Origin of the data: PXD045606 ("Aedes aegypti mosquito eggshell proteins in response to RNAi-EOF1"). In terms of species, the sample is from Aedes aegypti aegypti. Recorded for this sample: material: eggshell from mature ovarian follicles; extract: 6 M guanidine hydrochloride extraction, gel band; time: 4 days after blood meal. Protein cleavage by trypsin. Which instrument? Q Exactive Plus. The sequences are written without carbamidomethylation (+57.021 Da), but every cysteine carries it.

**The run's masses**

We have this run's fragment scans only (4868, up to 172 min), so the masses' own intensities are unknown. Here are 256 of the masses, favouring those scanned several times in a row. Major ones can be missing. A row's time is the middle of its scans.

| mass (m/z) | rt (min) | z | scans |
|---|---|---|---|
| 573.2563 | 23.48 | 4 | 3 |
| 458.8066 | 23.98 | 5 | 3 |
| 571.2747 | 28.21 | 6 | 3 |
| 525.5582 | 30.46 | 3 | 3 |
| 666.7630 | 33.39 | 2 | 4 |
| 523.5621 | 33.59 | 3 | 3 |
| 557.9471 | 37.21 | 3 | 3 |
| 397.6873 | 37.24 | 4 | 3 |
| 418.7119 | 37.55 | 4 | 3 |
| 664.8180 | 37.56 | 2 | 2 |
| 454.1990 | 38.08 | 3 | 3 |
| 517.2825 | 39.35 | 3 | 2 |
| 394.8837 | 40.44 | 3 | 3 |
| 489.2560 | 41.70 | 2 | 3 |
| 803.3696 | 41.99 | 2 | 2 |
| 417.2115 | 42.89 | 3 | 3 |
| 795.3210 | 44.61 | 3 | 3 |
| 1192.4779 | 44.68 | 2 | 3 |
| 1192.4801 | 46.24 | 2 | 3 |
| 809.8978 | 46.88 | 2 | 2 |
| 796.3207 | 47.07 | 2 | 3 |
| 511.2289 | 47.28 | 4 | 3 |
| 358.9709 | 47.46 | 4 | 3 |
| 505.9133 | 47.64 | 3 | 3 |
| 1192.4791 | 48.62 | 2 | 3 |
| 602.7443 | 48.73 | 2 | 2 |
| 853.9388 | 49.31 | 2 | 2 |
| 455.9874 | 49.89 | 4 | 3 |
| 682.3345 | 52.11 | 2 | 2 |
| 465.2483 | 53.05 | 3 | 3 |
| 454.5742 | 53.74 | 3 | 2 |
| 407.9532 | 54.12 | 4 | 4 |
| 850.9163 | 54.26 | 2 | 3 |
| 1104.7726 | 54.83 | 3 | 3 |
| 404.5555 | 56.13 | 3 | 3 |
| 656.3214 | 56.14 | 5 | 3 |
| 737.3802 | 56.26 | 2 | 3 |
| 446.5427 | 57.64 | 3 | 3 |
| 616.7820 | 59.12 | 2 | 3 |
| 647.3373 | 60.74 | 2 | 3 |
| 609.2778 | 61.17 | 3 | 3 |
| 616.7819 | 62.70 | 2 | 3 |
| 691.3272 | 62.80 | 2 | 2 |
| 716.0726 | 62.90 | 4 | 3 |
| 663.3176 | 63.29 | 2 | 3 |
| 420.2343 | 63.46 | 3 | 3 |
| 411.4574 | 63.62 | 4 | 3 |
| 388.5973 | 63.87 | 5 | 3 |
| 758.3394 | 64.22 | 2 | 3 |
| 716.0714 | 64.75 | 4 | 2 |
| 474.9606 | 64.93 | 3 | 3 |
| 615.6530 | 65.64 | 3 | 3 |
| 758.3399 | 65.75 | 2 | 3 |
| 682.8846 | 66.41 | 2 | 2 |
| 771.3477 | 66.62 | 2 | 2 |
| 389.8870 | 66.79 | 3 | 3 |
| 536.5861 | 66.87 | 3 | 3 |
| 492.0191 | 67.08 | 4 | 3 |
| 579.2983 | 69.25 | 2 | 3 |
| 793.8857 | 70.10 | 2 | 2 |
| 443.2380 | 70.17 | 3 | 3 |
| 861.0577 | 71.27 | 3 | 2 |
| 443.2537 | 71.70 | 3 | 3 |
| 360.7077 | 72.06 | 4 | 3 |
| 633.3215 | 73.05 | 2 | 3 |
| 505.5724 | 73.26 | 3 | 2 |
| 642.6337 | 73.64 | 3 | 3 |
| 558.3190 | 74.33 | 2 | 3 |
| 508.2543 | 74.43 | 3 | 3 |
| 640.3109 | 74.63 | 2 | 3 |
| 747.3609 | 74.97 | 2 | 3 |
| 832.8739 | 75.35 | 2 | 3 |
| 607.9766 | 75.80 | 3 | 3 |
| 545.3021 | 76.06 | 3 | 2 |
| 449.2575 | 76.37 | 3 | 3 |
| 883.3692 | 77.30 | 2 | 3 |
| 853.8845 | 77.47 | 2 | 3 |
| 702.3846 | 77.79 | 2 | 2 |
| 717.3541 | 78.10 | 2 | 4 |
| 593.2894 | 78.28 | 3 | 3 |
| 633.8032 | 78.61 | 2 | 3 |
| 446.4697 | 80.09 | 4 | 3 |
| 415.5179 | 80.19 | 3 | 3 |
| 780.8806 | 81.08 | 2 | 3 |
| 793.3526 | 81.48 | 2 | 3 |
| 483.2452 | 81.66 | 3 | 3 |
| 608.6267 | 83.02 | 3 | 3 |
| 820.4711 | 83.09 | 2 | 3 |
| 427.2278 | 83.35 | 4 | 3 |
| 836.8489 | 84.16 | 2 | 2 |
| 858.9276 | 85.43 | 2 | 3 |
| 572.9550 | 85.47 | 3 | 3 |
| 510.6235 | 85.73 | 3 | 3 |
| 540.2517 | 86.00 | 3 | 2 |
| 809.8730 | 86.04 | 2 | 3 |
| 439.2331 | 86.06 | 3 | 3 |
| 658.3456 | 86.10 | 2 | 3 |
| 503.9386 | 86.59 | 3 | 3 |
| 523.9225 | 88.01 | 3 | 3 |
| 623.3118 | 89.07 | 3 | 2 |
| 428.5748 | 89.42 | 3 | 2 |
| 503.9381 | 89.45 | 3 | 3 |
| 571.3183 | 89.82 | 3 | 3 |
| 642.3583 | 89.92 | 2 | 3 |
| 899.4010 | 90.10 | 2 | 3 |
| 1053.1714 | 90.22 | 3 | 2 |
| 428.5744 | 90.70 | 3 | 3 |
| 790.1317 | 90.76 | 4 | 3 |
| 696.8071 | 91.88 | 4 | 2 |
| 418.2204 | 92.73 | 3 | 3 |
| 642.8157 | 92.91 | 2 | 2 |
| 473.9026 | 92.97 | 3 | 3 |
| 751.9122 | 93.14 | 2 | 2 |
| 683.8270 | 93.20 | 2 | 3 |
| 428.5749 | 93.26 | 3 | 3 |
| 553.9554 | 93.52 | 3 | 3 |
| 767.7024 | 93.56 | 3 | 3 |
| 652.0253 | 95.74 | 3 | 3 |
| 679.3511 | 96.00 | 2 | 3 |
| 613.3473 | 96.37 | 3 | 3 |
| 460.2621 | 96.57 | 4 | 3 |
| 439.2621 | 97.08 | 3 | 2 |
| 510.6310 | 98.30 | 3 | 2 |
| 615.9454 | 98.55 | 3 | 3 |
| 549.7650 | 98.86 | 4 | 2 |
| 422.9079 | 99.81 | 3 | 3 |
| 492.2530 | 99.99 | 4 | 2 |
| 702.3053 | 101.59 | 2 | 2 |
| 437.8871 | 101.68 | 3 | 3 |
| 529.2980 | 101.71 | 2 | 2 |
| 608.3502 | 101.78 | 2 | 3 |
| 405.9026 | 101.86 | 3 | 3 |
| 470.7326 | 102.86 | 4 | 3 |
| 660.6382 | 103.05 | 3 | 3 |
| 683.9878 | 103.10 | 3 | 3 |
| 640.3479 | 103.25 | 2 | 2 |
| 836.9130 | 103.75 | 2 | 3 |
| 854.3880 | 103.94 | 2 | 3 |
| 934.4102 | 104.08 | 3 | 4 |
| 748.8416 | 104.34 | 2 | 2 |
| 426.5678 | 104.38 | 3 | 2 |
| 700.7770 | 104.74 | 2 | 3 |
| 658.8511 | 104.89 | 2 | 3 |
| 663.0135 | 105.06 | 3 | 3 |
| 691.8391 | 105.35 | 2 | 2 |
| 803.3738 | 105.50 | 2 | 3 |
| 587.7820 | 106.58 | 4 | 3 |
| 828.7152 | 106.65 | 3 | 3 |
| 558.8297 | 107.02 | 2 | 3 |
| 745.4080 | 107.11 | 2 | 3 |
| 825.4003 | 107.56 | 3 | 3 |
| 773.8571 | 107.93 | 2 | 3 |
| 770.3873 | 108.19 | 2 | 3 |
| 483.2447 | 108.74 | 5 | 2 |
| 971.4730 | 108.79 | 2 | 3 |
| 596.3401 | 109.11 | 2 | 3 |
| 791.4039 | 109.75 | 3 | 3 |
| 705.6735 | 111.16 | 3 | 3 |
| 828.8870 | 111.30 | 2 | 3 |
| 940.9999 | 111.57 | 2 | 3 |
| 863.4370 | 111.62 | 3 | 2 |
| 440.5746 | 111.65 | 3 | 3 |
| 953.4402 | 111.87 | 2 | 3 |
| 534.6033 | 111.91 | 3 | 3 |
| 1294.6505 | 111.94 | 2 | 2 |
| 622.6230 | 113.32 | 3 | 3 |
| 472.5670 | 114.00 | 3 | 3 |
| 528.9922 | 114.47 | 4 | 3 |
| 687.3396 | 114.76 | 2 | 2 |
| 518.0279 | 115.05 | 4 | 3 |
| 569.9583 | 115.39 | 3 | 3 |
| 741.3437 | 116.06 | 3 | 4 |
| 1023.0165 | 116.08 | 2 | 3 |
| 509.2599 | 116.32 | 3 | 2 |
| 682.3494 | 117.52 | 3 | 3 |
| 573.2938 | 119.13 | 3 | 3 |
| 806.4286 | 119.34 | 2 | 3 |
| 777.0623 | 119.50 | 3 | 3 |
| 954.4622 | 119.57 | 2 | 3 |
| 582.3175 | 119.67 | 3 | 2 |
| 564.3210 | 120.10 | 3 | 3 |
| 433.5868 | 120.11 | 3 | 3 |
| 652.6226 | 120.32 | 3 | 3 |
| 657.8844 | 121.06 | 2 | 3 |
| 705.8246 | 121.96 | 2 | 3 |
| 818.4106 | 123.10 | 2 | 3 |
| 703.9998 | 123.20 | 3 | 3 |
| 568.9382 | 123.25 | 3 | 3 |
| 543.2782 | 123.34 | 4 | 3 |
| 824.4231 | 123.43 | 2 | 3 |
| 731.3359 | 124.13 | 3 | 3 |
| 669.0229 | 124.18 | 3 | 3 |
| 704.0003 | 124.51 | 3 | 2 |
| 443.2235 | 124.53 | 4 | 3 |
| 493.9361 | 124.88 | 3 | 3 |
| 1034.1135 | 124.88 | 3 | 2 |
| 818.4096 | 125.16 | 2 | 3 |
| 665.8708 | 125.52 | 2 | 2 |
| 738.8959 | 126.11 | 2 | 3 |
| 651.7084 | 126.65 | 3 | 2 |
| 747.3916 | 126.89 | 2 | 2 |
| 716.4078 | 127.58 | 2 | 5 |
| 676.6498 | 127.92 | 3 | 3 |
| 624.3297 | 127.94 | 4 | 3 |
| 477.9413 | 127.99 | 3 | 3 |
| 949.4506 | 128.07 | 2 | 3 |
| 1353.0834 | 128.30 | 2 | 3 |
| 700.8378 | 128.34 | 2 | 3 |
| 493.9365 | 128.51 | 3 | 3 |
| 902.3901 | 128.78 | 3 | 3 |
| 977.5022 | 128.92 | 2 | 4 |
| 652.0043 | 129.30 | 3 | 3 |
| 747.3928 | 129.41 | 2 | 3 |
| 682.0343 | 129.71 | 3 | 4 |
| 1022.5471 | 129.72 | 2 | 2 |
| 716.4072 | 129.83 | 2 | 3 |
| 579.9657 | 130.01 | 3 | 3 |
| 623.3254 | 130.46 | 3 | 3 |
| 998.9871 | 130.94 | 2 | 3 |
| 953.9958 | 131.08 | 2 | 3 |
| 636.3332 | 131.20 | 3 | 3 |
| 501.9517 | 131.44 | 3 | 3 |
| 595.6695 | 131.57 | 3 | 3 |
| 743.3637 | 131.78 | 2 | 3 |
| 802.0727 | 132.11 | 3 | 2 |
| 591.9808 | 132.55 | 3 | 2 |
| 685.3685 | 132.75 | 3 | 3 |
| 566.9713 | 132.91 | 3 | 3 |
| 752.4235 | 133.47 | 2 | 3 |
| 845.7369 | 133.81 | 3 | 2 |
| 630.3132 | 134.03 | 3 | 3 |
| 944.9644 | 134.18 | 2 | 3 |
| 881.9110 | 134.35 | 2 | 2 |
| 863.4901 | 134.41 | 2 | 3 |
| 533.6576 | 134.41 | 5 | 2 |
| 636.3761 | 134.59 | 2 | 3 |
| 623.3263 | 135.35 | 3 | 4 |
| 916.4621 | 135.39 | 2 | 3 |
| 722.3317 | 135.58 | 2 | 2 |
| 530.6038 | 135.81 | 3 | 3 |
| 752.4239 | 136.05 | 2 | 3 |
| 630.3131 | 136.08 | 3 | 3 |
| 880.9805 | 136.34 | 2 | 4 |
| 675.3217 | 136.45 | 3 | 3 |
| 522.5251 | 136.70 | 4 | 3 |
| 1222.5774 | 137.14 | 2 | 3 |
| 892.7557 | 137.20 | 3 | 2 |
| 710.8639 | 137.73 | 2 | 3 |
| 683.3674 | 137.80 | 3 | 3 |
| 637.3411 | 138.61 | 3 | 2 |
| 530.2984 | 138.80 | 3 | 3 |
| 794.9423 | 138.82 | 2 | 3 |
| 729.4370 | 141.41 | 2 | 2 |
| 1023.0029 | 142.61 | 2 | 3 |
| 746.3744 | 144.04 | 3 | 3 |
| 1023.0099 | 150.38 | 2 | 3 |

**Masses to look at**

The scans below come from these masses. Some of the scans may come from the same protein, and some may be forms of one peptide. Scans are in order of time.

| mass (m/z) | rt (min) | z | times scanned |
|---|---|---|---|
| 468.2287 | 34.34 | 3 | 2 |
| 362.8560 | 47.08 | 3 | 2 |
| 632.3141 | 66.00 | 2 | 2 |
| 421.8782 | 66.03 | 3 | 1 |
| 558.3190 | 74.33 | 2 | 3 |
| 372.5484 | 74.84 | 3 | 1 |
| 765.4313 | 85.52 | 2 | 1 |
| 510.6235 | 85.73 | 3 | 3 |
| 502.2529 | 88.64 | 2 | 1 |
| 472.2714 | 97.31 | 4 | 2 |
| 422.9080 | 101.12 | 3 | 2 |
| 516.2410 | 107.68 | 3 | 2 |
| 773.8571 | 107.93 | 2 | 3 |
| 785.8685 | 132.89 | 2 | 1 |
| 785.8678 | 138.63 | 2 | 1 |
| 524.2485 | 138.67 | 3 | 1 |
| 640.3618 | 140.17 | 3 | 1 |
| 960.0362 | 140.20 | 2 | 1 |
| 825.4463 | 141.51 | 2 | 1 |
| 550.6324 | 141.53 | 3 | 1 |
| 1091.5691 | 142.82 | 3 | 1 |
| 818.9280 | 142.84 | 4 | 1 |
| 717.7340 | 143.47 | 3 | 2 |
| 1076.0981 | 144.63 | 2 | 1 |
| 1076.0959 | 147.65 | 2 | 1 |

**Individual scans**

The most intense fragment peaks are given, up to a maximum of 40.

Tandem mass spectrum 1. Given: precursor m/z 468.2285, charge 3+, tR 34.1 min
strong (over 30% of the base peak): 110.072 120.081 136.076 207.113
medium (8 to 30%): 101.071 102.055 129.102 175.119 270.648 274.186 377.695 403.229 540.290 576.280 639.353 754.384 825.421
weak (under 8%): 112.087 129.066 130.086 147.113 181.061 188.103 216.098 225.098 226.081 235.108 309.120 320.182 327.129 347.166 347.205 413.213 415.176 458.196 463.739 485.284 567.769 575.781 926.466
Peaks accounted for: [(101.071, "imm. Q"), (102.055, "imm. E"), (110.072, "imm. H"), (112.087, "imm. R-NH3"), (136.076, "imm. Y"), (175.119, "y1"), (188.103, "internal NT-CO"), (207.113, "a2"), (216.098, "internal NT"), (235.108, "b2"), (270.648, "y4++"), (274.186, "y2"), (320.182, "y5++"), (377.695, "y6++"), (403.229, "y3"), (413.213, "y7++"), (463.739, "y8++"), (540.290, "y4"), (575.781, "y10-H2O++"), (576.280, "y10-NH3++"), (639.353, "y5"), (754.384, "y6"), (825.421, "y7"), (926.466, "y8")]
Potential peptides:
1) AYQNTADVHEVR: very high, 99%

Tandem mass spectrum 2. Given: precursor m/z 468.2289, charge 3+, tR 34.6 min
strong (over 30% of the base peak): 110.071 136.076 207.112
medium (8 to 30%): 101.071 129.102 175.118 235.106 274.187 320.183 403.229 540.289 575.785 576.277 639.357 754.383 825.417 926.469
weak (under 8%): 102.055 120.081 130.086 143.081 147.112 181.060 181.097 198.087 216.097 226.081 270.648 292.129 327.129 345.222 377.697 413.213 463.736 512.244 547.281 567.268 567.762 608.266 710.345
The same precursor as scan 1. Shared peaks include scan 1's y5, y5++, y6, y6++, y7, y7++, y8 and y8++.
Peaks accounted for: [(101.071, "imm. Q"), (102.055, "imm. E"), (110.071, "imm. H"), (136.076, "imm. Y"), (175.118, "y1"), (198.087, "internal NT-H2O"), (207.112, "a2"), (216.097, "internal NT"), (235.106, "b2"), (270.648, "y4++"), (274.187, "y2"), (292.129, "internal YQ"), (320.183, "y5++"), (377.697, "y6++"), (403.229, "y3"), (413.213, "y7++"), (463.736, "y8++"), (512.244, "y9-NH3++"), (540.289, "y4"), (575.785, "y10-H2O++"), (576.277, "y10-NH3++"), (639.357, "y5"), (754.383, "y6"), (825.417, "y7"), (926.469, "y8")]
Potential peptides:
1) AYQNTADVHEVR: very high, 99%

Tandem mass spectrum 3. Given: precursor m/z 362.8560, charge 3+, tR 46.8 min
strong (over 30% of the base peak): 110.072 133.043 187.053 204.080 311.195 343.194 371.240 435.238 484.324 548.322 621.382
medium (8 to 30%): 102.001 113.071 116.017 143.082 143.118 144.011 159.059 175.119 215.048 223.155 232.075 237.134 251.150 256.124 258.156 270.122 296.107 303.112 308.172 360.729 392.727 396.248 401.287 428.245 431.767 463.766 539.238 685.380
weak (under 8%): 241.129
Peaks accounted for: [(110.072, "imm. H"), (133.043, "a1"), (143.082, "internal AA"), (175.119, "y1"), (204.080, "a2"), (223.155, "internal HL-CO"), (232.075, "b2"), (237.134, "internal VH"), (251.150, "internal HL"), (258.156, "y2-CH4SO"), (270.122, "b5++"), (303.112, "b3"), (308.172, "internal AVH"), (311.195, "y5-CH4SO++"), (343.194, "y5++"), (360.729, "y6-CH4SO++"), (371.240, "y3-CH4SO"), (392.727, "y6++"), (396.248, "y7-CH4SO++"), (428.245, "y7++"), (431.767, "y8-CH4SO++"), (435.238, "y3"), (463.766, "y8++"), (484.324, "y4-CH4SO"), (539.238, "b5"), (548.322, "y4"), (621.382, "y5-CH4SO"), (685.380, "y5")]
Potential peptides:
1) CAAVHLLM[Oxidation]R: very high, 99%

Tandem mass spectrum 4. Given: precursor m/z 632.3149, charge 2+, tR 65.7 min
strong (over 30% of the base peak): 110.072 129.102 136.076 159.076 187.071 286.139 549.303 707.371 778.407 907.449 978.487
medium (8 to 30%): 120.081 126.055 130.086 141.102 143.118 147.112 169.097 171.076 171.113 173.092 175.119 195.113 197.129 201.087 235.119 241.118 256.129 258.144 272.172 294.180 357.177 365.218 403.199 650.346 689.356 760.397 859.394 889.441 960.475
Peaks accounted for: [(120.081, "imm. F"), (129.102, "y1-H2O"), (130.086, "y1-NH3"), (143.118, "internal AV-CO"), (147.112, "y1"), (159.076, "a2"), (171.113, "internal AV"), (173.092, "internal AE-CO"), (187.071, "b2"), (201.087, "internal AE"), (256.129, "internal GTP"), (258.144, "a3"), (286.139, "b3"), (294.180, "y2"), (357.177, "b4"), (365.218, "y3"), (403.199, "internal PSAF"), (549.303, "y5"), (650.346, "y6"), (689.356, "y7-H2O"), (707.371, "y7"), (760.397, "y8-H2O"), (778.407, "y8"), (889.441, "y9-H2O"), (907.449, "y9"), (960.475, "y10-H2O"), (978.487, "y10")]
Potential peptides:
1) DAVAEAGTPSAFK: very high, 99%

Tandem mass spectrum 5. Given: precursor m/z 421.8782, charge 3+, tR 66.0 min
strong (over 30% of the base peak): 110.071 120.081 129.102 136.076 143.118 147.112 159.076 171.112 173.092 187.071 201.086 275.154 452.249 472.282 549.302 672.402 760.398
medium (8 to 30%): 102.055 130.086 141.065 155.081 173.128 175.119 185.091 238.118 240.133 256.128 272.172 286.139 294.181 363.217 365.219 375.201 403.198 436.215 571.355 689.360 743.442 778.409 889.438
The same neutral mass as scan 4, at another charge and at about the same time. Recurring here: that scan's b2, b3, y1, y2, y3, y5 and y8.
Peaks accounted for: [(102.055, "imm. E"), (120.081, "imm. F"), (129.102, "y1-H2O"), (130.086, "y1-NH3"), (143.118, "internal AV-CO"), (147.112, "y1"), (159.076, "a2"), (171.112, "internal AV"), (173.092, "internal AE-CO"), (185.091, "internal PS"), (187.071, "b2"), (201.086, "internal AE"), (238.118, "internal GTP-H2O"), (256.128, "internal GTP"), (275.154, "y5++"), (286.139, "b3"), (294.181, "y2"), (365.219, "y3"), (403.198, "internal PSAF"), (452.249, "y4"), (549.302, "y5"), (689.360, "y7-H2O"), (760.398, "y8-H2O"), (778.409, "y8"), (889.438, "y9-H2O")]
Potential peptides:
1) DAVAEAGTPSAFK: very high, 99%

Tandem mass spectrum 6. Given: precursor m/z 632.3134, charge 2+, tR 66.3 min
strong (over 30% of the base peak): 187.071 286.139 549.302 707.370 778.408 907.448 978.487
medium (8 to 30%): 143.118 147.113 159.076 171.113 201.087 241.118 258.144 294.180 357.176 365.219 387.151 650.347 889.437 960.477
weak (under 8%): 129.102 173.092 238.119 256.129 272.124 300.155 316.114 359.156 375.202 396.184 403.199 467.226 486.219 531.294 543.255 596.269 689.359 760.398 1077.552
The same neutral mass as scan 5, in a different charge state and at about the same time. The peaks in common include scan 5's b2, b3, y1, y2, y3, y5 and y8.
Peaks accounted for: [(129.102, "y1-H2O"), (143.118, "internal AV-CO"), (147.113, "y1"), (159.076, "a2"), (171.113, "internal AV"), (173.092, "internal AE-CO"), (187.071, "b2"), (201.087, "internal AE"), (238.119, "internal GTP-H2O"), (256.129, "internal GTP"), (258.144, "a3"), (272.124, "internal AEA"), (286.139, "b3"), (294.180, "y2"), (300.155, "internal VAE"), (357.176, "b4"), (359.156, "internal EAGT"), (365.219, "y3"), (403.199, "internal PSAF"), (486.219, "b5"), (531.294, "y5-H2O"), (549.302, "y5"), (596.269, "b7-H2O"), (650.347, "y6"), (689.359, "y7-H2O"), (707.370, "y7"), (760.398, "y8-H2O"), (778.408, "y8"), (889.437, "y9-H2O"), (907.448, "y9"), (960.477, "y10-H2O"), (978.487, "y10"), (1077.552, "y11")]
Potential peptides:
1) DAVAEAGTPSAFK: very high, 99%

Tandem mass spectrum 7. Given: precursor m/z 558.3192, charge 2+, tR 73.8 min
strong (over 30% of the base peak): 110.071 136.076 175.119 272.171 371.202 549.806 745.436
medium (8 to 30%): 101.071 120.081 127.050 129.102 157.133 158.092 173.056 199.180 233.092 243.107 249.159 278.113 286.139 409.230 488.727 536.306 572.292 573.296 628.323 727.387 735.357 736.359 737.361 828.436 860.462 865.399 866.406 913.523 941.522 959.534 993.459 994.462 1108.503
Peaks accounted for: [(158.092, "y1-NH3"), (175.119, "y1"), (286.139, "internal VDA"), (371.202, "b3"), (549.806, "p-NH3++"), (628.323, "b5"), (727.387, "b6"), (745.436, "y6"), (828.436, "b7"), (860.462, "y7"), (913.523, "a8"), (941.522, "b8"), (959.534, "y8")]
Potential peptides:
1) RVDAWVTLR: very high, 99%

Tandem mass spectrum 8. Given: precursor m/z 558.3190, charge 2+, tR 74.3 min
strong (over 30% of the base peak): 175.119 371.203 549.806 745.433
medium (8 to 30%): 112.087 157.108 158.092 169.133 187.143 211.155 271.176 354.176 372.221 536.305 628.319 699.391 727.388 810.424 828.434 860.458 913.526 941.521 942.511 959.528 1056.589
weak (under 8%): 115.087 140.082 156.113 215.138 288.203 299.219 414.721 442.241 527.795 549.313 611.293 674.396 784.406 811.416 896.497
The same precursor as scan 7. The peaks in common include scan 7's b5, b6, b7, b8, y1, y6, y7 and y8.
Peaks accounted for: [(112.087, "imm. R-NH3"), (157.108, "y1-H2O"), (158.092, "y1-NH3"), (175.119, "y1"), (187.143, "internal TL-CO"), (215.138, "internal TL"), (271.176, "y2-NH3"), (288.203, "y2"), (354.176, "b3-NH3"), (371.203, "b3"), (372.221, "y3-NH3"), (414.721, "b7++"), (442.241, "b4"), (549.313, "p-H2O++"), (549.806, "p-NH3++"), (611.293, "b5-NH3"), (628.319, "b5"), (674.396, "y5"), (699.391, "a6"), (727.388, "b6"), (745.433, "y6"), (810.424, "b7-H2O"), (811.416, "b7-NH3"), (828.434, "b7"), (860.458, "y7"), (913.526, "a8"), (941.521, "b8"), (942.511, "y8-NH3"), (959.528, "y8")]
Potential peptides:
1) RVDAWVTLR: very high, 99%

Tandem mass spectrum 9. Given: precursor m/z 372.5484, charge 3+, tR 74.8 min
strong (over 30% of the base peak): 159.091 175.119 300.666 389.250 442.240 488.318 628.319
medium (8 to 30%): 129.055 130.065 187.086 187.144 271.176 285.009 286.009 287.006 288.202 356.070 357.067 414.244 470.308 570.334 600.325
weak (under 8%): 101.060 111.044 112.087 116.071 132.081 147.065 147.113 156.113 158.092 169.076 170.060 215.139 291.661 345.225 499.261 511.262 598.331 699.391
The same neutral mass as scan 8, in a different charge state. Recurring here: that scan's b4, b5, y1 and y2.
Peaks accounted for: [(112.087, "imm. R-NH3"), (158.092, "y1-NH3"), (159.091, "imm. W"), (175.119, "y1"), (187.144, "internal TL-CO"), (215.139, "internal TL"), (271.176, "y2-NH3"), (288.202, "y2"), (389.250, "y3"), (414.244, "a4"), (442.240, "b4"), (470.308, "y4-H2O"), (488.318, "y4"), (600.325, "a5"), (628.319, "b5")]
Potential peptides:
1) RVDAWVTLR: very high, 99%

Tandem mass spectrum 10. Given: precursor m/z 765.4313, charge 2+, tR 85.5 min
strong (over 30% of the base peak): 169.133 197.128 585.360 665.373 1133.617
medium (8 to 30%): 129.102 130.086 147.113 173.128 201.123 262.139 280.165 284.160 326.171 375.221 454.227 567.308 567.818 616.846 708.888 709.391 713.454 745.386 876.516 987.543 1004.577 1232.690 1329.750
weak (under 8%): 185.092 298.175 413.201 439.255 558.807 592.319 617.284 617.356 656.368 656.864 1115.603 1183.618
Peaks accounted for: [(129.102, "y1-H2O"), (130.086, "y1-NH3"), (147.113, "y1"), (169.133, "internal PV-CO"), (173.128, "a2"), (185.092, "internal SP"), (197.128, "internal PV"), (201.123, "b2"), (262.139, "y2"), (280.165, "b3-H2O"), (284.160, "internal SPV"), (298.175, "b3"), (326.171, "internal PVE"), (375.221, "y3"), (413.201, "internal SPVE"), (439.255, "internal PLLD"), (454.227, "internal PVEQ"), (567.308, "y9++"), (585.360, "y5"), (616.846, "y10++"), (656.368, "y11-H2O++"), (656.864, "y11-NH3++"), (665.373, "y11++"), (708.888, "y12++"), (709.391, "y12++ 13C"), (713.454, "y6"), (745.386, "internal PVEQYK"), (876.516, "y7"), (987.543, "y8-NH3"), (1004.577, "y8"), (1115.603, "y9-H2O"), (1133.617, "y9"), (1232.690, "y10"), (1329.750, "y11")]
Potential peptides:
1) ISPVEQYKPLLDK: very high, 99%

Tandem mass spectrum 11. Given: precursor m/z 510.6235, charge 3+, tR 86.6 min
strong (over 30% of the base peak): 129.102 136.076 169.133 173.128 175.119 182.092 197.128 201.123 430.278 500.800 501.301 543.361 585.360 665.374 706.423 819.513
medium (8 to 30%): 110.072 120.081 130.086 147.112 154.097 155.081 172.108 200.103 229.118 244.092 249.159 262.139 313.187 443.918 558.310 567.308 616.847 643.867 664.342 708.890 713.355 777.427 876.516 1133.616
Same neutral mass as scan 10, at another charge. The peaks in common include that scan's y2, y5, y7, y9, y9++, y10++, y11++ and y12++.
Peaks accounted for: [(129.102, "y1-H2O"), (130.086, "y1-NH3"), (136.076, "imm. Y"), (147.112, "y1"), (173.128, "a2"), (201.123, "b2"), (262.139, "y2"), (443.918, "y11+++"), (558.310, "y9-H2O++"), (567.308, "y9++"), (585.360, "y5"), (616.847, "y10++"), (665.374, "y11++"), (708.890, "y12++"), (876.516, "y7"), (1133.616, "y9")]
Potential peptides:
1) ISPVEQYKPLLDK: very high, 99%

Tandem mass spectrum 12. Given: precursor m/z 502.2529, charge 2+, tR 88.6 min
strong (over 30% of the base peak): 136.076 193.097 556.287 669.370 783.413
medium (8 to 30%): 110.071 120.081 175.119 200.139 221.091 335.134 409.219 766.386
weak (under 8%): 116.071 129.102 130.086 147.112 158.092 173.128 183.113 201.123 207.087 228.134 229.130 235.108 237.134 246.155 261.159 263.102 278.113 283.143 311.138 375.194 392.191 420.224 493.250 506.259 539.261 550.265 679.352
Peaks accounted for: [(120.081, "imm. F"), (136.076, "imm. Y"), (158.092, "y1-NH3"), (175.119, "y1"), (193.097, "a2"), (200.139, "internal NI-CO"), (221.091, "b2"), (228.134, "internal NI"), (229.130, "y2-NH3"), (235.108, "internal YA"), (246.155, "y2"), (261.159, "internal IF"), (278.113, "internal YN"), (283.143, "internal FY-CO"), (311.138, "internal FY"), (335.134, "b3"), (392.191, "y3-NH3"), (409.219, "y3"), (493.250, "p-H2O++"), (539.261, "y4-NH3"), (556.287, "y4"), (669.370, "y5"), (766.386, "y6-NH3"), (783.413, "y6")]
Potential peptides:
1) GYNIFYAR: very high, 99%

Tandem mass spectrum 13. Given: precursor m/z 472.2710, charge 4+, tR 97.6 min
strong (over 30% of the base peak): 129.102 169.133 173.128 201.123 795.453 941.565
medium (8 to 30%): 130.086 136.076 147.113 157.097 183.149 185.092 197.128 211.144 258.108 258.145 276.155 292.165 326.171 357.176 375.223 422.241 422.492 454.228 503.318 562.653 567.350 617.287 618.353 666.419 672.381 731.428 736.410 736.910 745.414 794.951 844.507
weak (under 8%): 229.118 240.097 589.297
Relative to scan 11, the neutral mass is about 356.21 Da heavier. Shared peaks include that scan's b2 and y1. Shifted by that mass, divided by the ion's charge: scan 11's y5 to 941.565 (y8 here), y9++ to 745.414 (y12++ here), y10++ to 794.951 (y13++ here), y11+++ to 562.653 (y14+++ here).
Peaks accounted for: [(129.102, "y1-H2O"), (130.086, "y1-NH3"), (136.076, "imm. Y"), (147.113, "y1"), (157.097, "internal SP-CO"), (169.133, "internal PV-CO"), (173.128, "a2"), (183.149, "internal PL-CO"), (185.092, "internal SP"), (197.128, "internal PV"), (201.123, "b2"), (211.144, "internal PL"), (229.118, "internal VE"), (240.097, "internal EQ-H2O"), (258.108, "internal EQ"), (258.145, "y2-H2O"), (276.155, "y2"), (292.165, "internal YK"), (326.171, "internal PVE"), (357.176, "internal VEQ"), (375.223, "y3"), (422.241, "y14++++"), (422.492, "y14++++ 13C"), (454.228, "internal PVEQ"), (503.318, "y4"), (562.653, "y14+++"), (567.350, "internal PLLDK"), (617.287, "internal PVEQY"), (666.419, "internal PLLDKV"), (672.381, "y11-NH3++"), (731.428, "y6"), (736.410, "y12-H2O++"), (736.910, "y12-H2O++ 13C"), (745.414, "y12++"), (794.951, "y13++"), (844.507, "y7"), (941.565, "y8")]
Potential peptides:
1) ISPVEQYKPLLDKVEK: very high, 99%

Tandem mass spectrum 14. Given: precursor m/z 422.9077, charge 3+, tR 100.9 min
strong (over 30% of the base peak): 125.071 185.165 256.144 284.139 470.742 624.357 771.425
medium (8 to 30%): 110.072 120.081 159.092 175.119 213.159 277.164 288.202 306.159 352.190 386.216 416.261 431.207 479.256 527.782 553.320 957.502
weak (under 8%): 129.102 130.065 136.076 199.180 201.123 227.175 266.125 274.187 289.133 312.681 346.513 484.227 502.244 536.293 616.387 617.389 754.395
Peaks accounted for: [(110.072, "imm. H"), (120.081, "imm. F"), (159.092, "imm. W"), (175.119, "y1"), (185.165, "a2"), (213.159, "b2"), (256.144, "internal PW-CO"), (266.125, "internal HQ"), (277.164, "y4++"), (284.139, "internal PW"), (288.202, "y2"), (312.681, "y5++"), (352.190, "y8+++"), (386.216, "y6++"), (416.261, "y3"), (431.207, "internal PWF"), (470.742, "y7-NH3++"), (479.256, "y7++"), (484.227, "internal FAHQ"), (502.244, "internal PWFA"), (527.782, "y8++"), (536.293, "y4-NH3"), (553.320, "y4"), (624.357, "y5"), (754.395, "y6-NH3"), (771.425, "y6"), (957.502, "y7")]
Potential peptides:
1) IVPWFAHQLR: very high, 99%

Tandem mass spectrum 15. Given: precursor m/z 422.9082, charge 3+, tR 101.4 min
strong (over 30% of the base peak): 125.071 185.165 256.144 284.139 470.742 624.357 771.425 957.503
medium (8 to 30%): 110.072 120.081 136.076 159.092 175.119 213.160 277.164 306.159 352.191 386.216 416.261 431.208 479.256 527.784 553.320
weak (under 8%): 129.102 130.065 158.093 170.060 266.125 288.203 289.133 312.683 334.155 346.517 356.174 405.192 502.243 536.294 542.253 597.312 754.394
The same precursor as scan 14. Recurring here: scan 14's y5, y5++, y6, y6++, y7, y7++, y8++ and y8+++.
Peaks accounted for: [(110.072, "imm. H"), (120.081, "imm. F"), (158.093, "y1-NH3"), (159.092, "imm. W"), (175.119, "y1"), (185.165, "a2"), (213.160, "b2"), (256.144, "internal PW-CO"), (266.125, "internal HQ"), (277.164, "y4++"), (284.139, "internal PW"), (288.203, "y2"), (306.159, "internal WF-CO"), (312.683, "y5++"), (334.155, "internal WF"), (352.191, "y8+++"), (356.174, "internal FAH"), (386.216, "y6++"), (405.192, "internal WFA"), (416.261, "y3"), (431.208, "internal PWF"), (470.742, "y7-NH3++"), (479.256, "y7++"), (502.243, "internal PWFA"), (527.784, "y8++"), (536.294, "y4-NH3"), (542.253, "internal WFAH"), (553.320, "y4"), (624.357, "y5"), (754.394, "y6-NH3"), (771.425, "y6"), (957.503, "y7")]
Potential peptides:
1) IVPWFAHQLR: very high, 99%

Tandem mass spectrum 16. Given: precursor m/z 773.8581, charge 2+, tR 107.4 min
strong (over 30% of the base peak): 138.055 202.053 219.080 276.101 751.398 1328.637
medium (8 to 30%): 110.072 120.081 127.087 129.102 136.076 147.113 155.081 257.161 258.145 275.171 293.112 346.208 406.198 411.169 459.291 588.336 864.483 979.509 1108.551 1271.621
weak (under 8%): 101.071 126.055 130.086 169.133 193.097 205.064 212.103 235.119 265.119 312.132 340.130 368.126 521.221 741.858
Peaks accounted for: [(101.071, "imm. Q"), (129.102, "y1-H2O"), (130.086, "y1-NH3"), (136.076, "imm. Y"), (147.113, "y1"), (155.081, "b2-CH4SO"), (205.064, "internal M[Oxidation]G"), (212.103, "b3-CH4SO"), (219.080, "b2"), (257.161, "y2-H2O"), (258.145, "y2-NH3"), (265.119, "internal YE-CO"), (275.171, "y2"), (276.101, "b3"), (293.112, "internal YE"), (346.208, "y3"), (368.126, "internal M[Oxidation]GY"), (406.198, "internal IYE"), (459.291, "y4"), (521.221, "internal YEDI"), (588.336, "y5"), (741.858, "p-CH4SO++"), (751.398, "y6"), (864.483, "y7"), (979.509, "y8"), (1108.551, "y9"), (1271.621, "y10"), (1328.637, "y11")]
Potential peptides:
1) AM[Oxidation]GYEDIYELAQK: very high, 99%

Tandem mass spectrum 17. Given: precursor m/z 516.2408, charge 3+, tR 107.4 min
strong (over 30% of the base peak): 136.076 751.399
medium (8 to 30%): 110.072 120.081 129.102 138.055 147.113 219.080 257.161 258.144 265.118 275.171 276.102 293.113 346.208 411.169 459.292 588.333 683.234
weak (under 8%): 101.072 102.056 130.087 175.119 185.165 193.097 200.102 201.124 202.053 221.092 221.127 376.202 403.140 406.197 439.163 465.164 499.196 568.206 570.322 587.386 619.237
The same neutral mass as scan 16, at another charge and at about the same time. The peaks in common include scan 16's b2, b3, y1, y2, y3, y4, y5 and y6.
Peaks accounted for: [(101.072, "imm. Q"), (102.056, "imm. E"), (129.102, "y1-H2O"), (130.087, "y1-NH3"), (136.076, "imm. Y"), (147.113, "y1"), (193.097, "internal GY-CO"), (200.102, "internal AQ"), (219.080, "b2"), (221.092, "internal GY"), (257.161, "y2-H2O"), (258.144, "y2-NH3"), (265.118, "internal YE-CO"), (275.171, "y2"), (276.102, "b3"), (293.113, "internal YE"), (346.208, "y3"), (376.202, "y6++"), (406.197, "internal IYE"), (411.169, "a4"), (439.163, "b4"), (459.292, "y4"), (465.164, "internal GYED"), (568.206, "b5"), (570.322, "y5-H2O"), (588.333, "y5"), (619.237, "b6-CH4SO"), (683.234, "b6"), (751.399, "y6")]
Potential peptides:
1) AM[Oxidation]GYEDIYELAQK: very high, 99%

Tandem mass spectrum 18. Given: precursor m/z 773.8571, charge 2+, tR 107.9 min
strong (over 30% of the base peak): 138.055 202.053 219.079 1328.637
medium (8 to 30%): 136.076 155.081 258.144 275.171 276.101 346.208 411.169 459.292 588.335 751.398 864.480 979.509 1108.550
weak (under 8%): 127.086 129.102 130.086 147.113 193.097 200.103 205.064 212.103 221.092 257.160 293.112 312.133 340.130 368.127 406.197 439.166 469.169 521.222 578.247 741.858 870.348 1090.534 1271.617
Same neutral mass as scan 17, at another charge. Shared peaks include scan 17's b3, b4, y1, y2, y3, y4, y5 and y6.
Peaks accounted for: [(129.102, "y1-H2O"), (130.086, "y1-NH3"), (136.076, "imm. Y"), (147.113, "y1"), (155.081, "b2-CH4SO"), (193.097, "internal GY-CO"), (200.103, "internal AQ"), (205.064, "internal M[Oxidation]G"), (212.103, "b3-CH4SO"), (219.079, "b2"), (221.092, "internal GY"), (257.160, "y2-H2O"), (258.144, "y2-NH3"), (275.171, "y2"), (276.101, "b3"), (293.112, "internal YE"), (346.208, "y3"), (368.127, "internal M[Oxidation]GY"), (406.197, "internal IYE"), (411.169, "a4"), (439.166, "b4"), (459.292, "y4"), (521.222, "internal YEDI"), (588.335, "y5"), (741.858, "p-CH4SO++"), (751.398, "y6"), (864.480, "y7"), (979.509, "y8"), (1090.534, "y9-H2O"), (1108.550, "y9"), (1271.617, "y10"), (1328.637, "y11")]
Potential peptides:
1) AM[Oxidation]GYEDIYELAQK: very high, 99%

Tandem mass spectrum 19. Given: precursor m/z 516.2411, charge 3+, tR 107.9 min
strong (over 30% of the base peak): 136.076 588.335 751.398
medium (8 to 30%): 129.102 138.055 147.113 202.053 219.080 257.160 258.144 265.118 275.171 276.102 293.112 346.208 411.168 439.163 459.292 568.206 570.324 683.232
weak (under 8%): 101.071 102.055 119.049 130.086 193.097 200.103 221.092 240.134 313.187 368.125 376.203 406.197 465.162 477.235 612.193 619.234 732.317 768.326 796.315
The same neutral mass as scan 16, in a different charge state. The peaks in common include that scan's b2, b3, y1, y2, y3, y4, y5 and y6.
Peaks accounted for: [(101.071, "imm. Q"), (102.055, "imm. E"), (129.102, "y1-H2O"), (130.086, "y1-NH3"), (136.076, "imm. Y"), (147.113, "y1"), (193.097, "internal GY-CO"), (200.103, "internal AQ"), (219.080, "b2"), (221.092, "internal GY"), (257.160, "y2-H2O"), (258.144, "y2-NH3"), (265.118, "internal YE-CO"), (275.171, "y2"), (276.102, "b3"), (293.112, "internal YE"), (313.187, "internal LAQ"), (346.208, "y3"), (368.125, "internal M[Oxidation]GY"), (376.203, "y6++"), (406.197, "internal IYE"), (411.168, "a4"), (439.163, "b4"), (459.292, "y4"), (465.162, "internal GYED"), (477.235, "internal YELA"), (568.206, "b5"), (570.324, "y5-H2O"), (588.335, "y5"), (619.234, "b6-CH4SO"), (683.232, "b6"), (732.317, "b7-CH4SO"), (751.398, "y6"), (768.326, "a7"), (796.315, "b7")]
Potential peptides:
1) AM[Oxidation]GYEDIYELAQK: very high, 99%

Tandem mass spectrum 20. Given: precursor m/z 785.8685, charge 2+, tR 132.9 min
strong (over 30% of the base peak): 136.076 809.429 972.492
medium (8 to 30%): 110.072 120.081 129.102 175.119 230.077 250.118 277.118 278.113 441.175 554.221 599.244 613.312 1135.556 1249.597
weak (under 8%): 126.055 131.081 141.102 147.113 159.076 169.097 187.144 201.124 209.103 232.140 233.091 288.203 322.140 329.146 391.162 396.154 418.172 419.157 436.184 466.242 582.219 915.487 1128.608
Peaks accounted for: [(120.081, "imm. F"), (131.081, "a2"), (136.076, "imm. Y"), (159.076, "b2"), (175.119, "y1"), (232.140, "y2"), (250.118, "internal YN-CO"), (278.113, "internal YN"), (322.140, "b3"), (418.172, "b4-H2O"), (419.157, "b4-NH3"), (436.184, "b4"), (441.175, "internal YNY"), (466.242, "y4"), (582.219, "b5-NH3"), (599.244, "b5"), (613.312, "y5"), (809.429, "y7"), (972.492, "y8"), (1135.556, "y9"), (1249.597, "y10")]
Potential peptides:
1) SAYNYYPVFSFGR: very high, 99%

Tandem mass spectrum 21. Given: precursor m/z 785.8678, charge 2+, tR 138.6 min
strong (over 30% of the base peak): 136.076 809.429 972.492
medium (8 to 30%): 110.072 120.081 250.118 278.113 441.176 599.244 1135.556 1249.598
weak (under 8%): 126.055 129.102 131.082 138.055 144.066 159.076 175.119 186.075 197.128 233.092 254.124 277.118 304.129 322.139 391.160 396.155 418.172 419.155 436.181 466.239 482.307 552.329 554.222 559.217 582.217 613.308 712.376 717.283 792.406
The same precursor as scan 20, but 6 min later. Shared peaks include scan 20's b5, y1, y4, y5, y7, y8, y9 and y10.
Peaks accounted for: [(120.081, "imm. F"), (131.082, "a2"), (136.076, "imm. Y"), (159.076, "b2"), (175.119, "y1"), (197.128, "internal PV"), (250.118, "internal YN-CO"), (278.113, "internal YN"), (304.129, "b3-H2O"), (322.139, "b3"), (418.172, "b4-H2O"), (419.155, "b4-NH3"), (436.181, "b4"), (441.176, "internal YNY"), (466.239, "y4"), (582.217, "b5-NH3"), (599.244, "b5"), (613.308, "y5"), (712.376, "y6"), (792.406, "y7-NH3"), (809.429, "y7"), (972.492, "y8"), (1135.556, "y9"), (1249.598, "y10")]
Potential peptides:
1) SAYNYYPVFSFGR: very high, 99%

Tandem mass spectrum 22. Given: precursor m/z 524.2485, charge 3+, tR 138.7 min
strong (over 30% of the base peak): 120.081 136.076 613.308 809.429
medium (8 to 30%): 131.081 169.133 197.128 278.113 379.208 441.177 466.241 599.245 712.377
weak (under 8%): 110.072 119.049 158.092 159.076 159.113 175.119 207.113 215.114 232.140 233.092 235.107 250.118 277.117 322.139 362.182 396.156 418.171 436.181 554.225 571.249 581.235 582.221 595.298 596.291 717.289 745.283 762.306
The same neutral mass as scan 20, at another charge, but 6 min later. The peaks in common include that scan's b3, b4, b5, y1, y2, y4, y5 and y7.
Peaks accounted for: [(120.081, "imm. F"), (131.081, "a2"), (136.076, "imm. Y"), (158.092, "y1-NH3"), (159.076, "b2"), (169.133, "internal PV-CO"), (175.119, "y1"), (197.128, "internal PV"), (207.113, "internal AY-CO"), (215.114, "y2-NH3"), (232.140, "y2"), (235.107, "internal AY"), (250.118, "internal YN-CO"), (278.113, "internal YN"), (322.139, "b3"), (362.182, "y3-NH3"), (379.208, "y3"), (418.171, "b4-H2O"), (436.181, "b4"), (441.177, "internal YNY"), (466.241, "y4"), (571.249, "a5"), (581.235, "b5-H2O"), (582.221, "b5-NH3"), (595.298, "y5-H2O"), (599.245, "b5"), (613.308, "y5"), (712.377, "y6"), (745.283, "b6-NH3"), (762.306, "b6"), (809.429, "y7")]
Potential peptides:
1) SAYNYYPVFSFGR: very high, 99%

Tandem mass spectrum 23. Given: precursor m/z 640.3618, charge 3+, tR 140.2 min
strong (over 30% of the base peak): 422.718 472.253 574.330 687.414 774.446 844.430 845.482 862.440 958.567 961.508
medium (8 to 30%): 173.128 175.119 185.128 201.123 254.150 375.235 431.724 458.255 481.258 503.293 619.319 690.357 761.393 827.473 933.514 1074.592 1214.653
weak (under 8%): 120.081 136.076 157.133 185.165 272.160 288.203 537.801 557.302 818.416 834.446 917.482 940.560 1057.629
Peaks accounted for: [(136.076, "imm. Y"), (157.133, "internal IA-CO"), (173.128, "internal TV-CO"), (175.119, "y1"), (185.128, "internal IA"), (201.123, "internal TV"), (254.150, "internal ATV-H2O"), (272.160, "internal ATV"), (288.203, "y2"), (375.235, "y3"), (422.718, "b8-H2O++"), (431.724, "b8++"), (472.253, "b9-H2O++"), (481.258, "b9++"), (503.293, "y4"), (537.801, "b10++"), (557.302, "y5-NH3"), (574.330, "y5"), (619.319, "b5"), (687.414, "y6"), (690.357, "b6"), (761.393, "b7"), (774.446, "y7"), (827.473, "y8-H2O"), (834.446, "a8"), (844.430, "b8-H2O"), (845.482, "y8"), (862.440, "b8"), (933.514, "a9"), (940.560, "y9-H2O"), (958.567, "y9"), (961.508, "b9"), (1057.629, "y10"), (1074.592, "b10"), (1214.653, "b12-H2O")]
Potential peptides:
1) LRGYEAATVIASLAQSIR: very high, 99%

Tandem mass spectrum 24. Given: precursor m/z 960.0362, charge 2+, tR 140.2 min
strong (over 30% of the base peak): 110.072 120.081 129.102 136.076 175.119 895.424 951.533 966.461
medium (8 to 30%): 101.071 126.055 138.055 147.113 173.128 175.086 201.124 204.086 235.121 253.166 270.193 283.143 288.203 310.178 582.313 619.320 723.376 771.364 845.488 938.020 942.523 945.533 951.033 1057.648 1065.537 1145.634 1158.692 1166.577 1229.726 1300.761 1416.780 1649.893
The same neutral mass as scan 23, at another charge and at about the same time. Recurring here: that scan's b5, y1, y2, y8 and y10.
Peaks accounted for: [(101.071, "imm. Q"), (136.076, "imm. Y"), (173.128, "internal TV-CO"), (175.119, "y1"), (201.124, "internal TV"), (253.166, "b2-NH3"), (270.193, "b2"), (288.203, "y2"), (619.320, "b5"), (845.488, "y8"), (951.033, "p-H2O++"), (951.533, "p-NH3++"), (1057.648, "y10"), (1145.634, "b11"), (1158.692, "y11"), (1229.726, "y12"), (1300.761, "y13"), (1416.780, "b14"), (1649.893, "y16")]
Potential peptides:
1) LRGYEAATVIASLAQSIR: very high, 99%

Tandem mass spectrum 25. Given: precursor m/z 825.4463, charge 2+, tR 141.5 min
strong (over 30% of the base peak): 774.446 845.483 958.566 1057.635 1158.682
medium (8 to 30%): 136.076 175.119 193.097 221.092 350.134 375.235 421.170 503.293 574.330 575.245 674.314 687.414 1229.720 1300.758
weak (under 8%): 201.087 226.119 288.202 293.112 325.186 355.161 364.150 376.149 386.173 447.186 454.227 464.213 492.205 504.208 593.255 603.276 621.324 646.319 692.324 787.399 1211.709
Relative to scan 24, the neutral mass is about 269.18 Da lighter. Recurring here: scan 24's y1, y2, y8, y10, y11, y12 and y13. Shifted by that mass: scan 24's b5 to 350.134 (b3 here).
Peaks accounted for: [(136.076, "imm. Y"), (175.119, "y1"), (193.097, "a2"), (201.087, "internal EA"), (221.092, "b2"), (288.202, "y2"), (293.112, "internal YE"), (350.134, "b3"), (364.150, "internal YEA"), (375.235, "y3"), (421.170, "b4"), (464.213, "a5"), (492.205, "b5"), (503.293, "y4"), (574.330, "y5"), (575.245, "b6-H2O"), (593.255, "b6"), (674.314, "b7-H2O"), (687.414, "y6"), (692.324, "b7"), (774.446, "y7"), (787.399, "b8-H2O"), (845.483, "y8"), (958.566, "y9"), (1057.635, "y10"), (1158.682, "y11"), (1211.709, "y12-H2O"), (1229.720, "y12"), (1300.758, "y13")]
Potential peptides:
1) GYEAATVIASLAQSIR: very high, 99%

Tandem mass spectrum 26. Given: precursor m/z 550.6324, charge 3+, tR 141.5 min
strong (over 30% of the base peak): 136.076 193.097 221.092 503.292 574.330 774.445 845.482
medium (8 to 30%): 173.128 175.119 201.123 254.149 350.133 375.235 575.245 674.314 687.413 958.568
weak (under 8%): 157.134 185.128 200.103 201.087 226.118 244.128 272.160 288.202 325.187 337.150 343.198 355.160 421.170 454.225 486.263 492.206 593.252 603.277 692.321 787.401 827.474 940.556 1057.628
The same neutral mass as scan 25, at another charge and at about the same time. The peaks in common include scan 25's y3, y4, y5, y6, y7, y8, y9 and y10.
Peaks accounted for: [(136.076, "imm. Y"), (157.134, "internal IA-CO"), (173.128, "internal TV-CO"), (175.119, "y1"), (185.128, "internal IA"), (193.097, "a2"), (200.103, "internal AQ"), (201.087, "internal EA"), (201.123, "internal TV"), (221.092, "b2"), (226.118, "internal AAT-H2O"), (244.128, "internal AAT"), (254.149, "internal ATV-H2O"), (272.160, "internal ATV"), (288.202, "y2"), (343.198, "internal AATV"), (350.133, "b3"), (375.235, "y3"), (421.170, "b4"), (486.263, "y4-NH3"), (492.206, "b5"), (503.292, "y4"), (574.330, "y5"), (575.245, "b6-H2O"), (593.252, "b6"), (674.314, "b7-H2O"), (687.413, "y6"), (692.321, "b7"), (774.445, "y7"), (787.401, "b8-H2O"), (827.474, "y8-H2O"), (845.482, "y8"), (940.556, "y9-H2O"), (958.568, "y9"), (1057.628, "y10")]
Potential peptides:
1) GYEAATVIASLAQSIR: very high, 99%

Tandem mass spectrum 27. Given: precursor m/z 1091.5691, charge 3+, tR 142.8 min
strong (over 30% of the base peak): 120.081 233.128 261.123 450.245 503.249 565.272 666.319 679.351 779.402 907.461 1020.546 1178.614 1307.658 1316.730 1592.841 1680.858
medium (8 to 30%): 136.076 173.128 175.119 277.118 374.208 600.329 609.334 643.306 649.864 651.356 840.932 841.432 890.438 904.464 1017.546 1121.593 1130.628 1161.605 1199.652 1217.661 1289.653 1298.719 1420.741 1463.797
Peaks accounted for: [(120.081, "imm. F"), (136.076, "imm. Y"), (173.128, "a2"), (175.119, "y1"), (233.128, "internal PY-CO"), (261.123, "internal PY"), (277.118, "internal FE"), (374.208, "internal PYL"), (450.245, "y3"), (503.249, "internal EPYL"), (565.272, "y4"), (600.329, "b12-H2O++"), (609.334, "b12++"), (649.864, "b13-H2O++"), (651.356, "a7"), (666.319, "y5"), (679.351, "b7"), (779.402, "y6"), (840.932, "y14++"), (841.432, "y14++ 13C"), (890.438, "y7-NH3"), (904.464, "b9"), (907.461, "y7"), (1017.546, "b10"), (1020.546, "y8"), (1121.593, "y9"), (1130.628, "b11"), (1178.614, "y10"), (1199.652, "b12-H2O"), (1217.661, "b12"), (1289.653, "y11-H2O"), (1298.719, "b13-H2O"), (1307.658, "y11"), (1316.730, "b13"), (1420.741, "y12"), (1463.797, "b14"), (1592.841, "b15"), (1680.858, "y14")]
Potential peptides:
1) SLGNLGHPQILSVFEPYLEGTIQITDFQR: very high, 99%

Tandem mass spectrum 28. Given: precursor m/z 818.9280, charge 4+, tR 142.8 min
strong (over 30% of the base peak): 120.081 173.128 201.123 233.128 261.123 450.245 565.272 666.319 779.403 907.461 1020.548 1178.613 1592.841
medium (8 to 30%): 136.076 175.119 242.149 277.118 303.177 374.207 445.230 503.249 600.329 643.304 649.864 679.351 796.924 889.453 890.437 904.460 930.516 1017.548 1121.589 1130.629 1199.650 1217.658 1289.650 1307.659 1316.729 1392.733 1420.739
Same neutral mass as scan 27, in a different charge state and at about the same time. Shared peaks include that scan's y5, y6, y7, y8, y9, y10, y11 and y12.
Peaks accounted for: [(120.081, "imm. F"), (136.076, "imm. Y"), (173.128, "a2"), (175.119, "y1"), (201.123, "b2"), (233.128, "internal PY-CO"), (242.149, "internal QI"), (261.123, "internal PY"), (277.118, "internal FE"), (303.177, "y2"), (374.207, "internal PYL"), (445.230, "y7-H2O++"), (450.245, "y3"), (503.249, "internal EPYL"), (565.272, "y4"), (600.329, "b12-H2O++"), (649.864, "b13-H2O++"), (666.319, "y5"), (679.351, "b7"), (779.403, "y6"), (796.924, "b15++"), (889.453, "y7-H2O"), (890.437, "y7-NH3"), (904.460, "b9"), (907.461, "y7"), (1017.548, "b10"), (1020.548, "y8"), (1121.589, "y9"), (1130.629, "b11"), (1178.613, "y10"), (1199.650, "b12-H2O"), (1217.658, "b12"), (1289.650, "y11-H2O"), (1307.659, "y11"), (1316.729, "b13"), (1420.739, "y12"), (1592.841, "b15")]
Potential peptides:
1) SLGNLGHPQILSVFEPYLEGTIQITDFQR: very high, 99%

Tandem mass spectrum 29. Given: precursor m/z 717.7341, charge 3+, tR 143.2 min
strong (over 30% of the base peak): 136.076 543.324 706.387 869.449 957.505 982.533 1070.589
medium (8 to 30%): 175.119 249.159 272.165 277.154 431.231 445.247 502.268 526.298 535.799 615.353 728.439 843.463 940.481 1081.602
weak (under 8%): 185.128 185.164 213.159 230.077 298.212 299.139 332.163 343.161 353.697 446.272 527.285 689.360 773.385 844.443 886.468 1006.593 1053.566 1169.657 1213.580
Peaks accounted for: [(136.076, "imm. Y"), (175.119, "y1"), (185.128, "b2"), (185.164, "internal LV-CO"), (213.159, "internal LV"), (230.077, "internal DN"), (249.159, "internal IY-CO"), (272.165, "y5++"), (277.154, "internal IY"), (298.212, "b3"), (332.163, "internal AIM[Oxidation]"), (343.161, "internal LDN"), (353.697, "y6++"), (431.231, "internal AIM[Oxidation]V"), (445.247, "b4"), (446.272, "y4"), (543.324, "y5"), (615.353, "b6"), (689.360, "y6-NH3"), (706.387, "y6"), (728.439, "b7"), (843.463, "b8"), (869.449, "y7"), (940.481, "b9-NH3"), (957.505, "b9"), (982.533, "y8"), (1006.593, "b10-CH4SO"), (1053.566, "b10-NH3"), (1070.589, "b10"), (1081.602, "y9"), (1169.657, "b11")]
Potential peptides:
1) LAIM[Oxidation]VALDNLVIYYPSLAR: very high, 99%

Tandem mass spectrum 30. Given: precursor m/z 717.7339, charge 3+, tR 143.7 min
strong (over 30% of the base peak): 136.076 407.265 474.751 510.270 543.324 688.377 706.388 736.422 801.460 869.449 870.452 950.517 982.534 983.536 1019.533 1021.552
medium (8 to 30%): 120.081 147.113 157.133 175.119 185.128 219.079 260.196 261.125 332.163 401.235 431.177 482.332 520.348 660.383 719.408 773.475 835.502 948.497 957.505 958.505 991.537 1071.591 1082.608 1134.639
Same precursor as scan 29. The peaks in common include scan 29's b2, b9, y1, y5, y6, y7 and y8.
Peaks accounted for: [(136.076, "imm. Y"), (157.133, "a2"), (175.119, "y1"), (185.128, "b2"), (332.163, "internal AIM[Oxidation]"), (543.324, "y5"), (688.377, "y6-H2O"), (706.388, "y6"), (869.449, "y7"), (870.452, "y7 13C"), (957.505, "b9"), (958.505, "b9 13C"), (982.534, "y8"), (983.536, "y8 13C")]
Potential peptides:
1) LAIM[Oxidation]VALDNLVIYYPSLAR: high, 90%

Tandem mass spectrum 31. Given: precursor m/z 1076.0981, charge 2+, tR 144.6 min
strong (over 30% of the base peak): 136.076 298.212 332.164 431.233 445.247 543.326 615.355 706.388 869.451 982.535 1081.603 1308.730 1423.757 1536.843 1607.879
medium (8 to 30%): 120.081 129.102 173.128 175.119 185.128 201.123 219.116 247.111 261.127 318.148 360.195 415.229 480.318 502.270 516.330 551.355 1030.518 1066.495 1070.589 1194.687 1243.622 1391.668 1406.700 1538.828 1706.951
Same neutral mass as scan 29, at another charge. Recurring here: scan 29's b6, b10, y1, y5, y6, y7, y8 and y9.
Peaks accounted for: [(136.076, "imm. Y"), (173.128, "internal SL-CO"), (175.119, "y1"), (185.128, "b2"), (201.123, "internal SL"), (219.116, "internal M[Oxidation]V-CO"), (247.111, "internal M[Oxidation]V"), (261.127, "internal IM[Oxidation]"), (298.212, "b3"), (318.148, "internal M[Oxidation]VA"), (332.164, "internal AIM[Oxidation]"), (360.195, "internal IM[Oxidation]V"), (431.233, "internal AIM[Oxidation]V"), (445.247, "b4"), (480.318, "b5-CH4SO"), (543.326, "y5"), (551.355, "b6-CH4SO"), (615.355, "b6"), (706.388, "y6"), (869.451, "y7"), (982.535, "y8"), (1070.589, "b10"), (1081.603, "y9"), (1194.687, "y10"), (1308.730, "y11"), (1423.757, "y12"), (1536.843, "y13"), (1607.879, "y14"), (1706.951, "y15")]
Potential peptides:
1) LAIM[Oxidation]VALDNLVIYYPSLAR: very high, 99%

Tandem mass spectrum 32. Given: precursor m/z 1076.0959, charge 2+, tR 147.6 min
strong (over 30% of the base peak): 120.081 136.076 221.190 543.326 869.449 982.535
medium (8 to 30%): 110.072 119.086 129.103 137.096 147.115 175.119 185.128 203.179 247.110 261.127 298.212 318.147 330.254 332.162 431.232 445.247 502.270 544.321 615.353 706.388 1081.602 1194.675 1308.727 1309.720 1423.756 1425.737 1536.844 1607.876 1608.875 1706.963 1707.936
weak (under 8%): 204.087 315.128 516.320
Same neutral mass as scan 30, at another charge, but 4 min later. The peaks in common include that scan's b2, y1, y5, y6, y7 and y8.
Peaks accounted for: [(136.076, "imm. Y"), (175.119, "y1"), (185.128, "b2"), (247.110, "internal M[Oxidation]V"), (261.127, "internal IM[Oxidation]"), (298.212, "b3"), (318.147, "internal M[Oxidation]VA"), (332.162, "internal AIM[Oxidation]"), (431.232, "internal AIM[Oxidation]V"), (445.247, "b4"), (516.320, "a5"), (543.326, "y5"), (544.321, "b5"), (615.353, "b6"), (706.388, "y6"), (869.449, "y7"), (982.535, "y8"), (1081.602, "y9"), (1194.675, "y10"), (1308.727, "y11"), (1309.720, "y11 13C"), (1423.756, "y12"), (1536.844, "y13"), (1607.876, "y14"), (1608.875, "b14"), (1706.963, "y15")]
Potential peptides:
1) LAIM[Oxidation]VALDNLVIYYPSLAR: very high, 99%

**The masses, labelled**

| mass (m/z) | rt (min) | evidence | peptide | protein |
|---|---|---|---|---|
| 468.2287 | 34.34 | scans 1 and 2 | AYQNTADVHEVR | VGA1 |
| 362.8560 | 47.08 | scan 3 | CAAVHLLM[Oxidation]R | VGA1 |
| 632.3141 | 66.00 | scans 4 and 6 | DAVAEAGTPSAFK | VGA1 |
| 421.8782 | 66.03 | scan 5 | DAVAEAGTPSAFK | VGA1 |
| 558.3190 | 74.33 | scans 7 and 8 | RVDAWVTLR | VGA1 |
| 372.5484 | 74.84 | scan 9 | RVDAWVTLR | VGA1 |
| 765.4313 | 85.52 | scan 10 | ISPVEQYKPLLDK | VGA1 |
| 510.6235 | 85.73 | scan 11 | ISPVEQYKPLLDK | VGA1 |
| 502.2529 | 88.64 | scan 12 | GYNIFYAR | VGA1 |
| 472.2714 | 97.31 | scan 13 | ISPVEQYKPLLDKVEK | VGA1 |
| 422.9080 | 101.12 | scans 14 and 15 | IVPWFAHQLR | VGA1 |
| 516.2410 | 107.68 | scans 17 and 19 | AM[Oxidation]GYEDIYELAQK | VGA1 |
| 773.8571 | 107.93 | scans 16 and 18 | AM[Oxidation]GYEDIYELAQK | VGA1 |
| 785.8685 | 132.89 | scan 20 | SAYNYYPVFSFGR | VGA1 |
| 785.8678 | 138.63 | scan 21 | SAYNYYPVFSFGR | VGA1 |
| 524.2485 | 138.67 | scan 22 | SAYNYYPVFSFGR | VGA1 |
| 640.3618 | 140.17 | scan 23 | LRGYEAATVIASLAQSIR | VGA1 |
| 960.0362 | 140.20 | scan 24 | LRGYEAATVIASLAQSIR | VGA1 |
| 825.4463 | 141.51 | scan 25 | GYEAATVIASLAQSIR | VGA1 |
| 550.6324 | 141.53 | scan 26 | GYEAATVIASLAQSIR | VGA1 |
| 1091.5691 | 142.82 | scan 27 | SLGNLGHPQILSVFEPYLEGTIQITDFQR | VGA1 |
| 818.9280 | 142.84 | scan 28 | SLGNLGHPQILSVFEPYLEGTIQITDFQR | VGA1 |
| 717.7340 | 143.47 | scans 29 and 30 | LAIM[Oxidation]VALDNLVIYYPSLAR | VGA1 |
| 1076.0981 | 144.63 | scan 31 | LAIM[Oxidation]VALDNLVIYYPSLAR | VGA1 |
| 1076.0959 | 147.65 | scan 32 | LAIM[Oxidation]VALDNLVIYYPSLAR | VGA1 |

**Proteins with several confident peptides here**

- Scans 1, 2, 3, 4, 5, 6, 7, 8, 9, 10, 11, 12, 13, 14, 15, 16, 17, 18, 19, 20, 21, 22, 23, 24, 25, 26, 27, 28, 29, 30, 31 and 32: 14 peptides of Vitellogenin-A1 (VGA1, Q16927). These scans cover residues 467-482, 605-612, 655-667, 688-709, 720-737, 783-795, 808-817, 834-881 and 887-907 of its 2169 residues.